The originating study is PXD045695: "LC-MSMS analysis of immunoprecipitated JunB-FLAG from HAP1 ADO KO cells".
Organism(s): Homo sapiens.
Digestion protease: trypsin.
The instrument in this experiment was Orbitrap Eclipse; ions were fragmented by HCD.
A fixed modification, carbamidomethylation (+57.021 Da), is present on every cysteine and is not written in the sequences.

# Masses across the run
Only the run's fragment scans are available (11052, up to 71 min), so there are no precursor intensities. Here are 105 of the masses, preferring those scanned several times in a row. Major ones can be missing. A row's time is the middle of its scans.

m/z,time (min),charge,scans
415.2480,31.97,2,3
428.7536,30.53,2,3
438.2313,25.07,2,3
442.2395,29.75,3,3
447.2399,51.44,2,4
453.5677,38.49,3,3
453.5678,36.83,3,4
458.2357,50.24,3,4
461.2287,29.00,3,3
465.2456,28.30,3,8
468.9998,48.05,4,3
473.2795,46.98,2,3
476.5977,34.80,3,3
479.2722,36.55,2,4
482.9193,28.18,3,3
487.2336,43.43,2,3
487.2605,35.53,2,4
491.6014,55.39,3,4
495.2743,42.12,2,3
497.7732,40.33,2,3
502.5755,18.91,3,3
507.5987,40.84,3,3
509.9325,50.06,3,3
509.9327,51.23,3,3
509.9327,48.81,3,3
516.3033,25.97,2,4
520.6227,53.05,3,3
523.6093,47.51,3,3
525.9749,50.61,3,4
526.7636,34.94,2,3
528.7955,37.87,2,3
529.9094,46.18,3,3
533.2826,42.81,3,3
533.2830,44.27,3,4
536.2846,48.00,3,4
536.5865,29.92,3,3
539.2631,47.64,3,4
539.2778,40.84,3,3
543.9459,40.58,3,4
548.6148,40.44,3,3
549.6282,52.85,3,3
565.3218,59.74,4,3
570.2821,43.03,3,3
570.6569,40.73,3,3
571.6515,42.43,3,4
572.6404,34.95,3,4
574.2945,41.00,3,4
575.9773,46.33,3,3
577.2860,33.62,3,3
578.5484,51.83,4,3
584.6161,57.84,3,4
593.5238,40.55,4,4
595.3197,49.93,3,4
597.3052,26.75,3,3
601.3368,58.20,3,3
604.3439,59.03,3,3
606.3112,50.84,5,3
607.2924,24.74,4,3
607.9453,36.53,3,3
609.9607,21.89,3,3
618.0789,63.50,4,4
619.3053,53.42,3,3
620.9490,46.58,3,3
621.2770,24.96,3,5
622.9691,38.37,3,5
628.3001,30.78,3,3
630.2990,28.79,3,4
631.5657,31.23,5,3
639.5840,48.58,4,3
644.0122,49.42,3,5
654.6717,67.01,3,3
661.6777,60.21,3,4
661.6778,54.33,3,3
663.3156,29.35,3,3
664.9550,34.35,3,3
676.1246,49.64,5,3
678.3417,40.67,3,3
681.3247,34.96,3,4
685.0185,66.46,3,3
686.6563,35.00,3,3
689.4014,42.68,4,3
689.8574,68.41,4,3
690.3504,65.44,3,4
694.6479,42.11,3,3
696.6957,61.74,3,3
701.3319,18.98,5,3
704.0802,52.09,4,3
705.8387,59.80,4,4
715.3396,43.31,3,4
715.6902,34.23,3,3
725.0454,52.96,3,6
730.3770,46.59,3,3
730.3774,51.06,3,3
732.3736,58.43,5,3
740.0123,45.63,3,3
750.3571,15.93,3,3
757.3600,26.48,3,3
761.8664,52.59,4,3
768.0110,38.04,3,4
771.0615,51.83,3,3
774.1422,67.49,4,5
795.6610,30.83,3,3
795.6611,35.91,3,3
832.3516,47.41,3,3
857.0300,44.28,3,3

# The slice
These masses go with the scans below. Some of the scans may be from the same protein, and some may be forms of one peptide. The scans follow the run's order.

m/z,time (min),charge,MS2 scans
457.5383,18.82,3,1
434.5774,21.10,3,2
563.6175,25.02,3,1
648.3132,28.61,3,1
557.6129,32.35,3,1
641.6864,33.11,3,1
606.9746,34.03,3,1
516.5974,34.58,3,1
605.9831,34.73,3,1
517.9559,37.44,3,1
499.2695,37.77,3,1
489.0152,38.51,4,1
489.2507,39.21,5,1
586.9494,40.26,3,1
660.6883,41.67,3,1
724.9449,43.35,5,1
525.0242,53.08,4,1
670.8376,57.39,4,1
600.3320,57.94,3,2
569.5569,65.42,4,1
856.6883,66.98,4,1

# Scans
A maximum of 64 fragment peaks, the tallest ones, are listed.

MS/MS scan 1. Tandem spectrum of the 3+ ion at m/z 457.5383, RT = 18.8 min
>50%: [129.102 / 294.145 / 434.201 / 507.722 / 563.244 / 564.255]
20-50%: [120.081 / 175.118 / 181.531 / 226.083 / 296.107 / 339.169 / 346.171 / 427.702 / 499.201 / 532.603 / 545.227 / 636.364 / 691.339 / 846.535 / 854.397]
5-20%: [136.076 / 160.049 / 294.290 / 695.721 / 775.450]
First choice: ENLCYKEGSDR
Confidence: 0.99
Fragment ions:
- y5, 563.24
- y4, 434.20
- y8++, 507.72
- y9++, 564.26
- y6, 691.34
- b3-H2O, 339.17
- y1, 175.12
- b2-H2O, 226.08
- y5-H2O, 545.23
- y7, 854.40
- y7++, 427.70
- b4-H2O, 499.20
- y6++, 346.17
- immonium Y, 136.08

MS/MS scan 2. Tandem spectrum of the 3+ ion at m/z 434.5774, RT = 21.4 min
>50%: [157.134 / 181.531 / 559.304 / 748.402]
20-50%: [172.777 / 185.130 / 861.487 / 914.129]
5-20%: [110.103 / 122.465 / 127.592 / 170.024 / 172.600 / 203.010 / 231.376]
First choice: ALGAQIEKTTNR
Confidence: 0.90
Fragment ions:
- y10++, 559.30
- a2, 157.13
- y6, 748.40
- y7, 861.49
- b2, 185.13

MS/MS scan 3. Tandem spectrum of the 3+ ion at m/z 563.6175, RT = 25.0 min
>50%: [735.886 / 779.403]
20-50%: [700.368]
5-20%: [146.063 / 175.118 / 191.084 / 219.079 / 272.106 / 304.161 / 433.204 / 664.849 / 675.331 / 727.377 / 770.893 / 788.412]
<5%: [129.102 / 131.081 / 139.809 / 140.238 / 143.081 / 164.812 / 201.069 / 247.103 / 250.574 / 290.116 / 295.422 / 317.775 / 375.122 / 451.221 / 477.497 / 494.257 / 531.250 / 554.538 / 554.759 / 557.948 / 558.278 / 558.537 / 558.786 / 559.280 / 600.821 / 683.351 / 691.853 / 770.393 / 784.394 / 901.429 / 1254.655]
First choice: MSAAQRQQLLEEER
Confidence: 0.99
Fragment ions:
- y13++, 779.40
- y12++, 735.89
- y11++, 700.37
- a2, 191.08
- y5, 675.33
- y10++, 664.85
- y13-NH3++, 770.89
- b2, 219.08
- b3-H2O, 272.11
- y2, 304.16
- y6, 788.41
- y1, 175.12
- y3, 433.20
- y12-NH3++, 727.38
- y9++, 600.82
- b2-H2O, 201.07
- b8++, 451.22
- b3, 290.12
- y11-NH3++, 691.85
- b8, 901.43
- AA internal, 143.08

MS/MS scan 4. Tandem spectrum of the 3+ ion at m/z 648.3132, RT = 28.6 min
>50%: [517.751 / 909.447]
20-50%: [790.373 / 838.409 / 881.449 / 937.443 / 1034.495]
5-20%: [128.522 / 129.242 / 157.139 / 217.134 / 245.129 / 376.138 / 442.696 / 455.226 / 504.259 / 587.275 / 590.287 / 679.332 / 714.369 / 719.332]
First choice: ATREEPPGAPFAENTAER
Confidence: 0.90
Fragment ions:
- b9, 909.45
- y9++, 517.75
- y7, 790.37
- y9, 1034.50
- a9, 881.45
- y8, 937.44
- b8, 838.41
- PF-CO internal, 217.13
- PF internal, 245.13
- y6, 719.33
- b9++, 455.23
- b5, 587.28
- y5, 590.29

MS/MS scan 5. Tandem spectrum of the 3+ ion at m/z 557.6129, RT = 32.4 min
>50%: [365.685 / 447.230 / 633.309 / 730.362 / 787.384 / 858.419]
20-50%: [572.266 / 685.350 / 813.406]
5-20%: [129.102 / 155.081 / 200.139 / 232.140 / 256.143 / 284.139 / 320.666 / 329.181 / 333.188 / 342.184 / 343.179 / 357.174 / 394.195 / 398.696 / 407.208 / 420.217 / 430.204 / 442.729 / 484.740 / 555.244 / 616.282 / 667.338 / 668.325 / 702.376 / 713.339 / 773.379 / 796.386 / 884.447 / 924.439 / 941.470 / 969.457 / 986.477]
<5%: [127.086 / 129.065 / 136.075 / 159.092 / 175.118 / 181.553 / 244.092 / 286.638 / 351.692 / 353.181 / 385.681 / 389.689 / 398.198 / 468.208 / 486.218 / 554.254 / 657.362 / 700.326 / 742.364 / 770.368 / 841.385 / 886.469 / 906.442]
First choice: AKENELQAGPWNTGR
Confidence: 0.95
Fragment ions:
- y6, 730.36
- y6++, 365.69
- y7, 787.38
- y8, 858.42
- y5, 633.31
- y4, 447.23
- b6, 685.35
- b7, 813.41
- b5, 572.27
- y7++, 394.20
- b9, 941.47
- y3, 333.19
- y9, 986.48
- b3, 329.18
- y9-H2O++, 484.74
- y4-NH3, 430.20
- PW internal, 284.14
- PW-CO internal, 256.14
- b7++, 407.21
- b6-NH3, 668.33
- b9-NH3, 924.44
- b7-NH3, 796.39
- y2, 232.14
- b7-NH3++, 398.70
- y9-NH3, 969.46
- b6-H2O, 667.34
- GP internal, 155.08
- y6-NH3++, 357.17
- b2, 200.14
- b6++, 343.18
- b8, 884.45
- y5-NH3, 616.28
- b8++, 442.73
- y6-NH3, 713.34
- b5-NH3, 555.24
- GP-CO internal, 127.09
- y1, 175.12
- b5-H2O, 554.25
- ENEL internal, 486.22
- b5++, 286.64
- b7-H2O++, 398.20
- y7-NH3++, 385.68
- AG internal, 129.07
- immonium W, 159.09
- EN internal, 244.09

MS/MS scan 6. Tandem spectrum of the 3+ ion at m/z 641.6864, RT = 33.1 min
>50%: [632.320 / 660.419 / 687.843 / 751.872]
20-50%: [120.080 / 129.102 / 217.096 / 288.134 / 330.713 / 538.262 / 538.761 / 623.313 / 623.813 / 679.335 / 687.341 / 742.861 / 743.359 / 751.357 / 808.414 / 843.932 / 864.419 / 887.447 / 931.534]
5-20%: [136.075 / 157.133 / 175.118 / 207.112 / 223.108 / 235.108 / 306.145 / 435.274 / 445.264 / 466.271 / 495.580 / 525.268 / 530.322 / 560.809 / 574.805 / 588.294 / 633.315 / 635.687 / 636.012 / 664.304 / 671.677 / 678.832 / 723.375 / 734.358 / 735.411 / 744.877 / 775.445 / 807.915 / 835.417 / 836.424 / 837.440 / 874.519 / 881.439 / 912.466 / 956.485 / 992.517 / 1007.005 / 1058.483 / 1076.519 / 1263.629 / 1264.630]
First choice: SQRYESLKGVDPKFLR
Confidence: 0.99
Fragment ions:
- y5, 660.42
- b11++, 632.32
- b7, 864.42
- y8, 931.53
- y5++, 330.71
- immonium F, 120.08
- b11-H2O++, 623.31
- a7, 836.42
- y6, 775.45
- parent-NH3+++, 636.01
- b11 isotope, 1264.63
- b11, 1263.63
- b8, 992.52
- y1, 175.12
- b10++, 574.81
- b9++, 525.27
- y8++, 466.27
- immonium Y, 136.08
- b5, 664.30
- y9++, 530.32
- y7, 874.52
- y3, 435.27
- parent-H2O+++, 635.69

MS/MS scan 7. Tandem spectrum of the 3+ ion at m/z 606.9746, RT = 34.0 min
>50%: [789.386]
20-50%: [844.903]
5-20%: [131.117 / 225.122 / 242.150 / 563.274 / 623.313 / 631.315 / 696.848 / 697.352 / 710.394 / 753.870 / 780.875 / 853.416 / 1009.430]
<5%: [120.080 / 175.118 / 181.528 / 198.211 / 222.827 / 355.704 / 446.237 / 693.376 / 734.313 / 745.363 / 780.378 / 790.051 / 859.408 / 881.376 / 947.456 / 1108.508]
First choice: LQANFTIREDANPSSR
Confidence: 0.99
Fragment ions:
- y14++, 789.39
- y15-NH3++, 844.90
- y13++, 753.87
- b2, 242.15
- y15++, 853.42
- b2-NH3, 225.12
- y14-NH3++, 780.88
- y11++, 623.31
- y6, 631.32
- y12++ isotope, 697.35
- y12++, 696.85
- immonium F, 120.08
- y4, 446.24
- y14-H2O++, 780.38
- y1, 175.12

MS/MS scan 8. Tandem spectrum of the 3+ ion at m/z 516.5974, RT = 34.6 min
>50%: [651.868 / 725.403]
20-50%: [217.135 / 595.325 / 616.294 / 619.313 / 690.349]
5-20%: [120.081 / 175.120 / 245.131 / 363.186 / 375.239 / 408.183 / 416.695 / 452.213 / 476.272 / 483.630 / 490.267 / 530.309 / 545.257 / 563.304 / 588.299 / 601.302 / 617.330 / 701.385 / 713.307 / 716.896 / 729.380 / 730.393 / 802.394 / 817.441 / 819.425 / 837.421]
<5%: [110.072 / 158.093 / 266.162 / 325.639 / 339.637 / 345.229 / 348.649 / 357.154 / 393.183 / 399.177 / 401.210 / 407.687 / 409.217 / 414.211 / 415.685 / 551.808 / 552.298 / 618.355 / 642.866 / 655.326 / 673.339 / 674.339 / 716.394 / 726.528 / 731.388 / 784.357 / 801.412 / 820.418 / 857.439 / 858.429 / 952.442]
First choice: RQEMAIQQSLGMR
Confidence: 0.99
Fragment ions:
- b5, 616.29
- b6, 729.38
- y1, 175.12
- y5, 563.30
- y7, 819.43
- y7-NH3, 802.39
- a6, 701.39
- y3, 363.19
- b4, 545.26
- y4, 476.27
- a5, 588.30
- b7, 857.44
- b3, 414.21
- y6-NH3, 674.34
- y7-H2O++, 401.21
- y1-NH3, 158.09
- y7-H2O, 801.41

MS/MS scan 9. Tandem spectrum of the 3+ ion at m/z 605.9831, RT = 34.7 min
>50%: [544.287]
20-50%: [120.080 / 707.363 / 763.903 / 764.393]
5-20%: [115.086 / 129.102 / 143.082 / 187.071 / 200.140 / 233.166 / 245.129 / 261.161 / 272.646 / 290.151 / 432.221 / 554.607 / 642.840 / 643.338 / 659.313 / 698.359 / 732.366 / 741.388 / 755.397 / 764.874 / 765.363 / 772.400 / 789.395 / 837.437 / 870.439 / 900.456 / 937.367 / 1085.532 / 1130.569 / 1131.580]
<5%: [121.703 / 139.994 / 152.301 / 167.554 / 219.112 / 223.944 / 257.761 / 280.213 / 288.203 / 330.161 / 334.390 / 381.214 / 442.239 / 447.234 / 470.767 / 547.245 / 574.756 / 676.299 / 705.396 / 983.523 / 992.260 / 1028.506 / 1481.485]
First choice: AAFLEAKGQGALDPNGTR
Confidence: 0.99
Fragment ions:
- y5, 544.29
- immonium F, 120.08
- y14++, 707.36
- y15++, 763.90
- y11, 1085.53
- FL-CO internal, 233.17
- b3, 290.15
- y6, 659.31
- y13++ isotope, 643.34
- y16++, 837.44
- y5++, 272.65
- y13++, 642.84
- y7, 772.40
- FL internal, 261.16
- y9, 900.46
- a2, 115.09
- b2, 143.08
- y14-H2O++, 698.36
- y15-NH3++, 755.40
- AK internal, 200.14
- y10, 1028.51
- y6++, 330.16
- y4, 447.23
- AF internal, 219.11

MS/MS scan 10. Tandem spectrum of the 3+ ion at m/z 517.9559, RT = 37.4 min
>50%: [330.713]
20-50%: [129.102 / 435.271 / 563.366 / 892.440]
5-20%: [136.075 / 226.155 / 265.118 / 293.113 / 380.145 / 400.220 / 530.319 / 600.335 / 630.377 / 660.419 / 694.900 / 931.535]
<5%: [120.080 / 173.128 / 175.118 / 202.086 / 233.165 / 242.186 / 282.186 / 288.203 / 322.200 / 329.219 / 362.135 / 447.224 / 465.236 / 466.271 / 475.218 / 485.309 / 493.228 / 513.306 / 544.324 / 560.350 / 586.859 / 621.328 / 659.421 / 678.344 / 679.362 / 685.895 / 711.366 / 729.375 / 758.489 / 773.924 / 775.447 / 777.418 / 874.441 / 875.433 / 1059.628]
Relative to scan 6, the neutral mass is about 371.19 Da lighter. The peaks in common include that scan's y1, y3, y5, y5++, y6, y8, y8++ and y9++. Shifted by that mass: that scan's b5 to 293.11 (b2 here), b7 to 493.23 (b4 here), b8 to 621.33 (b5 here), b11 to 892.44 (b8 here).
First choice: YESLKGVDPKFLR
Confidence: 0.99
Fragment ions:
- y5++, 330.71
- y3, 435.27
- b8, 892.44
- y4, 563.37
- immonium Y, 136.08
- y5, 660.42
- a2, 265.12
- y11++, 630.38
- y8, 931.54
- KGVD internal, 400.22
- y9++, 530.32
- b2, 293.11
- PK internal, 226.16
- b3, 380.15
- y12++, 694.90
- y1, 175.12
- b3-H2O, 362.14
- b4-H2O, 475.22
- y4++, 282.19
- b7, 777.42
- y8++, 466.27
- immonium F, 120.08
- y12-H2O++, 685.90
- b6, 678.34
- LK internal, 242.19
- y10++, 586.86
- y2, 288.20
- y6, 775.45
- y5-NH3++, 322.20
- b5, 621.33
- b4, 493.23
- y9, 1059.63
- a4, 465.24
- SLK internal, 329.22

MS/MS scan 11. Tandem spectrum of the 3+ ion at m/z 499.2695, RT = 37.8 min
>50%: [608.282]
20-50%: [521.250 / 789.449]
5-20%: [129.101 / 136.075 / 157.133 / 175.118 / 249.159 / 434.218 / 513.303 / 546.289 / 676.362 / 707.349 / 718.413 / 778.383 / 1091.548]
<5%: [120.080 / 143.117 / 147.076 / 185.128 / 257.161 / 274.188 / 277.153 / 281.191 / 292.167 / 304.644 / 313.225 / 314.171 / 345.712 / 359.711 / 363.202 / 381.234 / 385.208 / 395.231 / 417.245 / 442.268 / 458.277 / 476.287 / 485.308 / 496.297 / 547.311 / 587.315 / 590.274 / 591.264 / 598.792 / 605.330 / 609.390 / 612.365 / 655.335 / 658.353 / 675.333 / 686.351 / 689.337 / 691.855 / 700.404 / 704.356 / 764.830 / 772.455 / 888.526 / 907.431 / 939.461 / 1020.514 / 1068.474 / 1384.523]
First choice: IYKALEAVSSCVR
Confidence: 0.99
Fragment ions:
- y5, 608.28
- y4, 521.25
- b7, 789.45
- y6, 707.35
- y3, 434.22
- AL-CO internal, 157.13
- y7, 778.38
- y1, 175.12
- a2, 249.16
- immonium Y, 136.08
- y10, 1091.55
- b6, 718.41
- y5++, 304.64
- y2, 274.19
- ALEA internal, 385.21
- AL internal, 185.13
- YK internal, 292.17
- b4, 476.29
- y9, 1020.51
- b6++, 359.71
- y8, 907.43
- b8, 888.53
- b7++, 395.23
- KALE internal, 442.27
- b4-H2O, 458.28
- y5-H2O, 590.27
- ALE internal, 314.17
- b6-H2O, 700.40
- b2, 277.15
- YKA internal, 363.20
- y12++, 691.86
- KAL internal, 313.23
- y2-NH3, 257.16
- y6-H2O, 689.34

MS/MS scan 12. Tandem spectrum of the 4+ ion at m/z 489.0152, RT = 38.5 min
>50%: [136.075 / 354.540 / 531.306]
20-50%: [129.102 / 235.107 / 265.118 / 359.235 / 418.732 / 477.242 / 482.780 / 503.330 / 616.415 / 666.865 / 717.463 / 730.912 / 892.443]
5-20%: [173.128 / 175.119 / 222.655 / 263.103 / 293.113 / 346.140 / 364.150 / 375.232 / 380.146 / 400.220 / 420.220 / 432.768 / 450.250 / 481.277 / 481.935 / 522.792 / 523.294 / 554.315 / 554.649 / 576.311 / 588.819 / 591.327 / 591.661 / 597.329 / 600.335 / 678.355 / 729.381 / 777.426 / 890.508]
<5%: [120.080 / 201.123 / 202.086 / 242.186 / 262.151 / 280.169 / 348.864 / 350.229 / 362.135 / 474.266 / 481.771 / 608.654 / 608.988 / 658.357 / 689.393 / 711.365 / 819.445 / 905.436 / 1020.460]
Against scan 10, the neutral mass is about 401.19 Da heavier. The peaks in common include that scan's b2, b3, b8 and y1. Shifted by that mass, divided by the ion's charge: scan 10's y2 to 689.39 (y5 here), y4++ to 482.78 (y7++ here), y5++ to 531.31 (y8++ here), y8++ to 666.87 (y11++ here), y9++ to 730.91 (y12++ here).
First choice: YESLKGVDPKFLRNMR
Confidence: 0.99
Fragment ions:
- y8+++, 354.54
- y8++, 531.31
- immonium Y, 136.08
- y7++, 482.78
- y11++, 666.87
- y6++, 418.73
- a2, 265.12
- b8, 892.44
- y12++, 730.91
- y14+++ isotope, 554.65
- y14+++, 554.32
- b2, 293.11
- SL-CO internal, 173.13
- y1, 175.12
- y15+++, 597.33
- KGVD internal, 400.22
- y8-NH3++ isotope, 523.29
- b3, 380.15
- y9++, 588.82
- y8-NH3++, 522.79
- SL internal, 201.12
- y5, 689.39
- y7-NH3++, 474.27
- LK internal, 242.19
- immonium F, 120.08
- b3-H2O, 362.14
- y11-NH3++, 658.36

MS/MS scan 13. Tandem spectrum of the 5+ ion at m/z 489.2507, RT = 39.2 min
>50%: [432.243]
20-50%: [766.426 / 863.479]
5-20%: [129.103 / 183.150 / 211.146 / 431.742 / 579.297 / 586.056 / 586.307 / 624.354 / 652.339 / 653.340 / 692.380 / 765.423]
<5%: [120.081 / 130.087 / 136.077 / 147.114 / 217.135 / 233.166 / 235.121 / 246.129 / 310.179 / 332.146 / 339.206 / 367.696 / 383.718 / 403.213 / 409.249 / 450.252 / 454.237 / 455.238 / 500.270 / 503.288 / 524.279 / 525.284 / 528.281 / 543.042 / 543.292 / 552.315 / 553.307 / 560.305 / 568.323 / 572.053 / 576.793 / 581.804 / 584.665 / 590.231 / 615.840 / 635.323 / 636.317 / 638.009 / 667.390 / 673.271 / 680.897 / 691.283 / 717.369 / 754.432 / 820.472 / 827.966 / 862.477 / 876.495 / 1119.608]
First choice: TGDKECPFFIKGNQKLEQFR
Confidence: 0.99
Fragment ions:
- y3-H2O, 432.24
- y5, 692.38
- y10++, 624.35
- y4, 579.30
- y9++, 560.31
- immonium F, 120.08
- y12++, 754.43
- y11++, 680.90
- y13++, 827.97
- y12+++, 503.29
- y14+++, 584.67
- y13+++, 552.32
- y3, 450.25
- b6, 691.28
- y6, 820.47
- y9, 1119.61
- y14++, 876.50
- y10-NH3++, 615.84
- y15+++, 638.01
- b6-H2O, 673.27

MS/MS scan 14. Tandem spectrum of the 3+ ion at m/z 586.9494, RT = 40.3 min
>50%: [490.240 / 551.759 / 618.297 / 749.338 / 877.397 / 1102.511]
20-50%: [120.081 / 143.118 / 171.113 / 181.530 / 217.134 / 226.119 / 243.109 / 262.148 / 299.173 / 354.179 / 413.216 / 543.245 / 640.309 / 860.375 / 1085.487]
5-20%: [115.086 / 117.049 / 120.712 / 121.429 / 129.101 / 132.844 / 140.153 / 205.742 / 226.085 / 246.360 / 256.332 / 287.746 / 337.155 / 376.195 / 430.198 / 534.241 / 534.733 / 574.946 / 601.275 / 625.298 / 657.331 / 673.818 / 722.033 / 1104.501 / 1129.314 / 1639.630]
First choice: GLQNPFPQQMQNNSR
Confidence: 0.99
Fragment ions:
- y9++, 551.76
- y6, 749.34
- y5, 618.30
- y9, 1102.51
- y7, 877.40
- y4, 490.24
- PQ internal, 226.12
- a2, 143.12
- y9-NH3++, 543.25
- PQQ internal, 354.18
- b3, 299.17
- b4, 413.22
- y7-NH3, 860.38
- y9-NH3, 1085.49
- b2, 171.11
- b6-NH3, 640.31
- y2, 262.15
- QN internal, 243.11
- immonium F, 120.08
- y5-NH3, 601.28
- y10++, 625.30
- y11++, 673.82
- b6, 657.33
- y7-H2O++, 430.20
- y3, 376.20

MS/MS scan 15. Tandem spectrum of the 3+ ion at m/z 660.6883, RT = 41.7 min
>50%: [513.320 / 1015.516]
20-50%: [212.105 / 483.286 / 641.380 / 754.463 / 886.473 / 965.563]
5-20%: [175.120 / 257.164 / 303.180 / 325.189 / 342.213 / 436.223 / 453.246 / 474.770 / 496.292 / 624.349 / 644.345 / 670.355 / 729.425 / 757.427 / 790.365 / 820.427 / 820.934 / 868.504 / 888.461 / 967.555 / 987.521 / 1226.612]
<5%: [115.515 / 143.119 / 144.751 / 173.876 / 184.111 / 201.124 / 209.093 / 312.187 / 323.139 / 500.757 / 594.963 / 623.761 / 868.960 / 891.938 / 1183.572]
First choice: GIERSTLEEPNLQPLQR
Confidence: 0.99
Fragment ions:
- y4, 513.32
- b9, 1015.52
- y8, 965.56
- y8++, 483.29
- b8, 886.47
- y5, 641.38
- PN internal, 212.11
- y6, 754.46
- b7, 757.43
- b11, 1226.61
- a9, 987.52
- y7, 868.50
- PNL internal, 325.19
- y4++, 257.16
- y5-NH3, 624.35
- y1, 175.12
- b6, 644.35
- y8-NH3++, 474.77
- y4-NH3, 496.29
- b12++, 670.36
- y2, 303.18
- a2, 143.12
- PN-CO internal, 184.11

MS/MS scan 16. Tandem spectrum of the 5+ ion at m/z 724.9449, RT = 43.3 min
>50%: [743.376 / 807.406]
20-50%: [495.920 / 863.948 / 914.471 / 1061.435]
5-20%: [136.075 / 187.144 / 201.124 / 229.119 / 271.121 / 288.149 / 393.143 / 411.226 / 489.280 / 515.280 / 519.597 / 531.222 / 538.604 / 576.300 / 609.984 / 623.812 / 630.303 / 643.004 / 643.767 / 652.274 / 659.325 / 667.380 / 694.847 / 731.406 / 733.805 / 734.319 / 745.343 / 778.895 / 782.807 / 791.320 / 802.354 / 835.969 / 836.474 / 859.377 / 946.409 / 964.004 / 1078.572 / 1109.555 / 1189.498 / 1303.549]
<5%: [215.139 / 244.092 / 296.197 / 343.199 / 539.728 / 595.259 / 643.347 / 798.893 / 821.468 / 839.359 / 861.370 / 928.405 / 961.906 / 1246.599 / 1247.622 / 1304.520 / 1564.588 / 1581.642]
First choice: MRVQDDGGSDQNYDIVTIGAPAAHCQGFKSGGLR
Confidence: 0.99
Fragment ions:
- y16++, 807.41
- y14++, 743.38
- y18++, 914.47
- y17++, 863.95
- y14+++, 495.92
- b10, 1061.44
- y19++, 964.00
- b8, 859.38
- y15++, 778.90
- b9, 946.41
- TI-CO internal, 187.14
- immonium Y, 136.08
- b4, 515.28
- b11, 1189.50
- VT internal, 201.12
- b14++, 791.32
- y17+++, 576.30
- b5, 630.30
- y11++, 623.81
- b12++, 652.27
- y10, 1109.56
- b14-NH3++, 782.81
- b12, 1303.55
- y16+++, 538.60
- b13++, 733.81
- b7, 802.35
- b10++, 531.22
- y18+++, 609.98
- y12++, 659.33
- NYD internal, 393.14
- DI internal, 229.12
- b2, 288.15
- b2-NH3, 271.12
- y13++, 694.85
- y15+++, 519.60
- y5, 489.28
- b12-NH3++, 643.77
- y19+++, 643.00
- b11++, 595.26
- b9-H2O, 928.41
- TI internal, 215.14
- b14-NH3, 1564.59
- TIGA internal, 343.20
- b14, 1581.64
- y8, 821.47
- QD internal, 244.09
- y16-NH3++, 798.89

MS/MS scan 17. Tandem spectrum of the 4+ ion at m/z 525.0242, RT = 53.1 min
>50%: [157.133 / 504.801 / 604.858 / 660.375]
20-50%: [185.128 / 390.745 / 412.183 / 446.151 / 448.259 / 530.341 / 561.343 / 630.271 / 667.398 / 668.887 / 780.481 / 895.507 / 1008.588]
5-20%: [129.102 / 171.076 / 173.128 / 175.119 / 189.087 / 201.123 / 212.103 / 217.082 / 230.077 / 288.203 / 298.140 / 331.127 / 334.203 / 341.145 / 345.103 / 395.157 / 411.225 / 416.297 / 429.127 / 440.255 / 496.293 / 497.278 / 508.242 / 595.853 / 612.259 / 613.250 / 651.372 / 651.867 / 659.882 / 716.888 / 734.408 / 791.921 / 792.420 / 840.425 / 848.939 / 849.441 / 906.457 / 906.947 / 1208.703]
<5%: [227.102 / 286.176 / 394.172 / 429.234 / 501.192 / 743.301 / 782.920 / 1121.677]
First choice: AITDNDMQSILDLHNKLR
Confidence: 0.99
Fragment ions:
- y10++, 604.86
- a2, 157.13
- y8++, 504.80
- y11-NH3++, 660.38
- y7, 895.51
- TDND internal, 446.15
- y6++, 390.75
- y5, 667.40
- b6, 630.27
- y8, 1008.59
- y4, 530.34
- y11++, 668.89
- b2, 185.13
- y9++, 561.34
- y6, 780.48
- y7++, 448.26
- y11-H2O++, 659.88
- y14++ isotope, 849.44
- SI-CO internal, 173.13
- TD internal, 217.08
- y14++, 848.94
- SI internal, 201.12
- y5++, 334.20
- y12++, 734.41
- y1, 175.12
- b6-H2O, 612.26
- DN internal, 230.08
- y14-NH3++, 840.43
- y10, 1208.70
- y13++ isotope, 792.42
- TD-CO internal, 189.09
- y2, 288.20
- y15++, 906.46
- DND internal, 345.10
- y13++, 791.92
- y3, 416.30
- b6-NH3, 613.25
- y10-H2O++, 595.85
- TDN internal, 331.13
- y9, 1121.68
- SILD internal, 429.23
- b3, 286.18
- y13-H2O++, 782.92
- b7-H2O, 743.30

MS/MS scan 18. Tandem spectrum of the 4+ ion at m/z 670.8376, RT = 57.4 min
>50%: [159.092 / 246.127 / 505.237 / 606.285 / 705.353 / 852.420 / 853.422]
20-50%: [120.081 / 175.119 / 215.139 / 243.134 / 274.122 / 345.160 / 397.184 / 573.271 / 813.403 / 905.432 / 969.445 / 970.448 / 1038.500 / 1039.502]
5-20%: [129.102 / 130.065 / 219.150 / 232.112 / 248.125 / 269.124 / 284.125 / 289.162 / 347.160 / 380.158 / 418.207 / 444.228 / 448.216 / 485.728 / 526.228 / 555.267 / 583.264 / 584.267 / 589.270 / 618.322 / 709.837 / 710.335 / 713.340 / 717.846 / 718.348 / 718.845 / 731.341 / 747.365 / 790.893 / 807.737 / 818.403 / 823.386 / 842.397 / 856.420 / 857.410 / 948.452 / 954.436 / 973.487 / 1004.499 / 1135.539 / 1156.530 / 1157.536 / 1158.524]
First choice: LEDSVLKGMQAASSKMVSAEISENR
Confidence: 0.99
Fragment ions:
- y4, 505.24
- a2, 215.14
- y8, 905.43
- y23+++, 813.40
- y1, 175.12
- b2, 243.13
- y9, 1004.50
- y5, 618.32
- y24+++, 856.42
- y10, 1135.54
- y6, 747.37
- y18++, 948.45
- y7, 818.40
- y2, 289.16
- y3, 418.21
Another precursor seems to contribute: CIAVEPGNQWFVTGSADR [z=3] - b2 274.12, b3 345.16, b4 444.23, y4 448.22, b5 573.27, y6 606.29, y7 705.35, y8 852.42, b9 969.45, y9 1038.50

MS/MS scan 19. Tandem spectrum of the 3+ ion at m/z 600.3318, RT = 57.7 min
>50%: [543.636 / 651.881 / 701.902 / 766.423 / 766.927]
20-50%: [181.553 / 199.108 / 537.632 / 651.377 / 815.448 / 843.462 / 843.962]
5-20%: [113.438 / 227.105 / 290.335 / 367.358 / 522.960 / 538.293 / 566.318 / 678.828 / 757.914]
First choice: LGPETGLLFPRLDQSR
Confidence: 0.90
Fragment ions:
- y12++, 701.90
- y14+++, 543.64
- y13++ isotope, 766.93
- y13++, 766.42
- y11++ isotope, 651.88
- y11++, 651.38
- y15++ isotope, 843.96
- y15++, 843.46
- y13-NH3++, 757.91
- y9++, 566.32

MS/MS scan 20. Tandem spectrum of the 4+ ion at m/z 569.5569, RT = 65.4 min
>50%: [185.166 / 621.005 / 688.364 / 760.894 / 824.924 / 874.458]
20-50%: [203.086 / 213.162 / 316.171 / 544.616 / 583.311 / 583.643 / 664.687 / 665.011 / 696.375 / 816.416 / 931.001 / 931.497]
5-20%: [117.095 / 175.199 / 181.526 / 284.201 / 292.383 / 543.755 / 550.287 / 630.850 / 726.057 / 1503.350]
First choice: VLAMLVQEMKSIMQRDLNR
Confidence: 0.99
Fragment ions:
- y13++, 824.92
- a2, 185.17
- y14++, 874.46
- y15+++, 621.01
- y12++, 760.89
- y17+++, 688.36
- b2, 213.16
- y15++ isotope, 931.50
- LAM internal, 316.17
- y14+++ isotope, 583.64
- y16+++, 664.69
- AM internal, 203.09
- y13-NH3++, 816.42
- y15++, 931.00
- y11++, 696.38
- y14+++, 583.31
- b3, 284.20
- y10++, 630.85
- y13+++, 550.29
- y18+++, 726.06

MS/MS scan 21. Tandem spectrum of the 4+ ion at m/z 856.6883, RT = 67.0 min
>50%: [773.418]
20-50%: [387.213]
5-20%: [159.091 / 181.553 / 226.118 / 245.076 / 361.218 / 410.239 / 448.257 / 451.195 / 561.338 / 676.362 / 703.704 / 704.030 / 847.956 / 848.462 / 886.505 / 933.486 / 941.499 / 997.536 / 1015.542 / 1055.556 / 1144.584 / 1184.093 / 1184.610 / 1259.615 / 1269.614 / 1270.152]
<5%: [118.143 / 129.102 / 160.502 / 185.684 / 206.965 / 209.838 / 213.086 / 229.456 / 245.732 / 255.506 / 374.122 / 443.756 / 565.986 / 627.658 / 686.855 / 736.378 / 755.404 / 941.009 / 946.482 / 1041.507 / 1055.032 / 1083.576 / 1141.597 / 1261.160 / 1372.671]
First choice: GNPQAITPEPFHHVVLQWLDEELPDLSVSR
Confidence: 0.90
Fragment ions:
- y7, 773.42
- y7++, 387.21
- y5, 561.34
- y11, 1259.62
- y8, 886.51
- y9, 1015.54
- immonium W, 159.09
- PQ internal, 226.12
- y16-NH3++, 941.50
- y6, 676.36
- y10, 1144.58
- y4, 448.26
- b22++, 1269.61
- PQAI internal, 410.24
- y3, 361.22
- y9-H2O, 997.54
- b17++, 933.49
- b5-NH3, 451.20
- DE internal, 245.08
- y7-H2O, 755.40
- y12, 1372.67
- DEE internal, 374.12
- y16-H2O++, 941.01
- y8++, 443.76
- y12++, 686.86
- PD internal, 213.09

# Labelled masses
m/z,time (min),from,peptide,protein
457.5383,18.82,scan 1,ENLCYKEGSDR,CRISPLD1
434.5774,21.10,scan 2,ALGAQIEKTTNR,SDE2
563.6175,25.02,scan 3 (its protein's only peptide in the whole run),MSAAQRQQLLEEER,SLX9 (rests on one peptide)
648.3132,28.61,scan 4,ATREEPPGAPFAENTAER,SETD1A
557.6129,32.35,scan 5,AKENELQAGPWNTGR,BUB1B
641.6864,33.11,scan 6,SQRYESLKGVDPKFLR,RPL29
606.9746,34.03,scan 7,LQANFTIREDANPSSR,TRMT1
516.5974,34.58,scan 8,RQEMAIQQSLGMR,CCDC80
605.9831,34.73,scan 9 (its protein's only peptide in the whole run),AAFLEAKGQGALDPNGTR,CBX8 (rests on one peptide)
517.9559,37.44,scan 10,YESLKGVDPKFLR,RPL29
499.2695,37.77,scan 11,IYKALEAVSSCVR,MARS2
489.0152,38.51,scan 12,YESLKGVDPKFLRNMR,RPL29
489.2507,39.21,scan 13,TGDKECPFFIKGNQKLEQFR,RP9
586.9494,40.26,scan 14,GLQNPFPQQMQNNSR,BUB1B
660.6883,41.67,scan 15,GIERSTLEEPNLQPLQR,CCDC80
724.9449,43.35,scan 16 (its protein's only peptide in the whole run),MRVQDDGGSDQNYDIVTIGAPAAHCQGFKSGGLR,INPP4A (rests on one peptide)
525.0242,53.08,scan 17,AITDNDMQSILDLHNKLR,CRISPLD1
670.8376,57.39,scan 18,LEDSVLKGMQAASSKMVSAEISENR,SDE2
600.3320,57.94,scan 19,LGPETGLLFPRLDQSR,MARS2
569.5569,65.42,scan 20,VLAMLVQEMKSIMQRDLNR,SETD1A
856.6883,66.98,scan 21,GNPQAITPEPFHHVVLQWLDEELPDLSVSR,MARS2

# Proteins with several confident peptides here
- Scans 1 and 17: 2 peptides of Cysteine-rich secretory protein LCCL domain-containing 1 (CRISPLD1, Q9H336). These scans cover residues 56-73 and 237-247 of its 500 residues.
- Scans 2 and 18: 2 peptides of Splicing regulator SDE2 (SDE2, Q6IQ49). These scans cover residues 87-98 and 167-191 of its 451 residues.
- Scans 4 and 20: 2 peptides of Histone-lysine N-methyltransferase SETD1A (SETD1A, O15047). These scans cover residues 387-404 and 794-812 of its 1707 residues.
- Scans 5 and 14: 2 peptides of Mitotic checkpoint serine/threonine-protein kinase BUB1 beta (BUB1B, O60566). These scans cover residues 257-271 and 303-317 of its 1050 residues.
- Scans 6, 10 and 12: 3 peptides of Large ribosomal subunit protein eL29 (RPL29, P47914). These scans cover residues 26-44 of its 159 residues.
- Scans 8 and 15: 2 peptides of Coiled-coil domain-containing protein 80 (CCDC80, Q76M96). These scans cover residues 60-76 and 900-912 of its 950 residues.
- Scans 11, 19 and 21: 3 peptides of Methionine--tRNA ligase, mitochondrial (MARS2, Q96GW9). These scans cover residues 228-257, 469-481 and 569-584 of its 593 residues.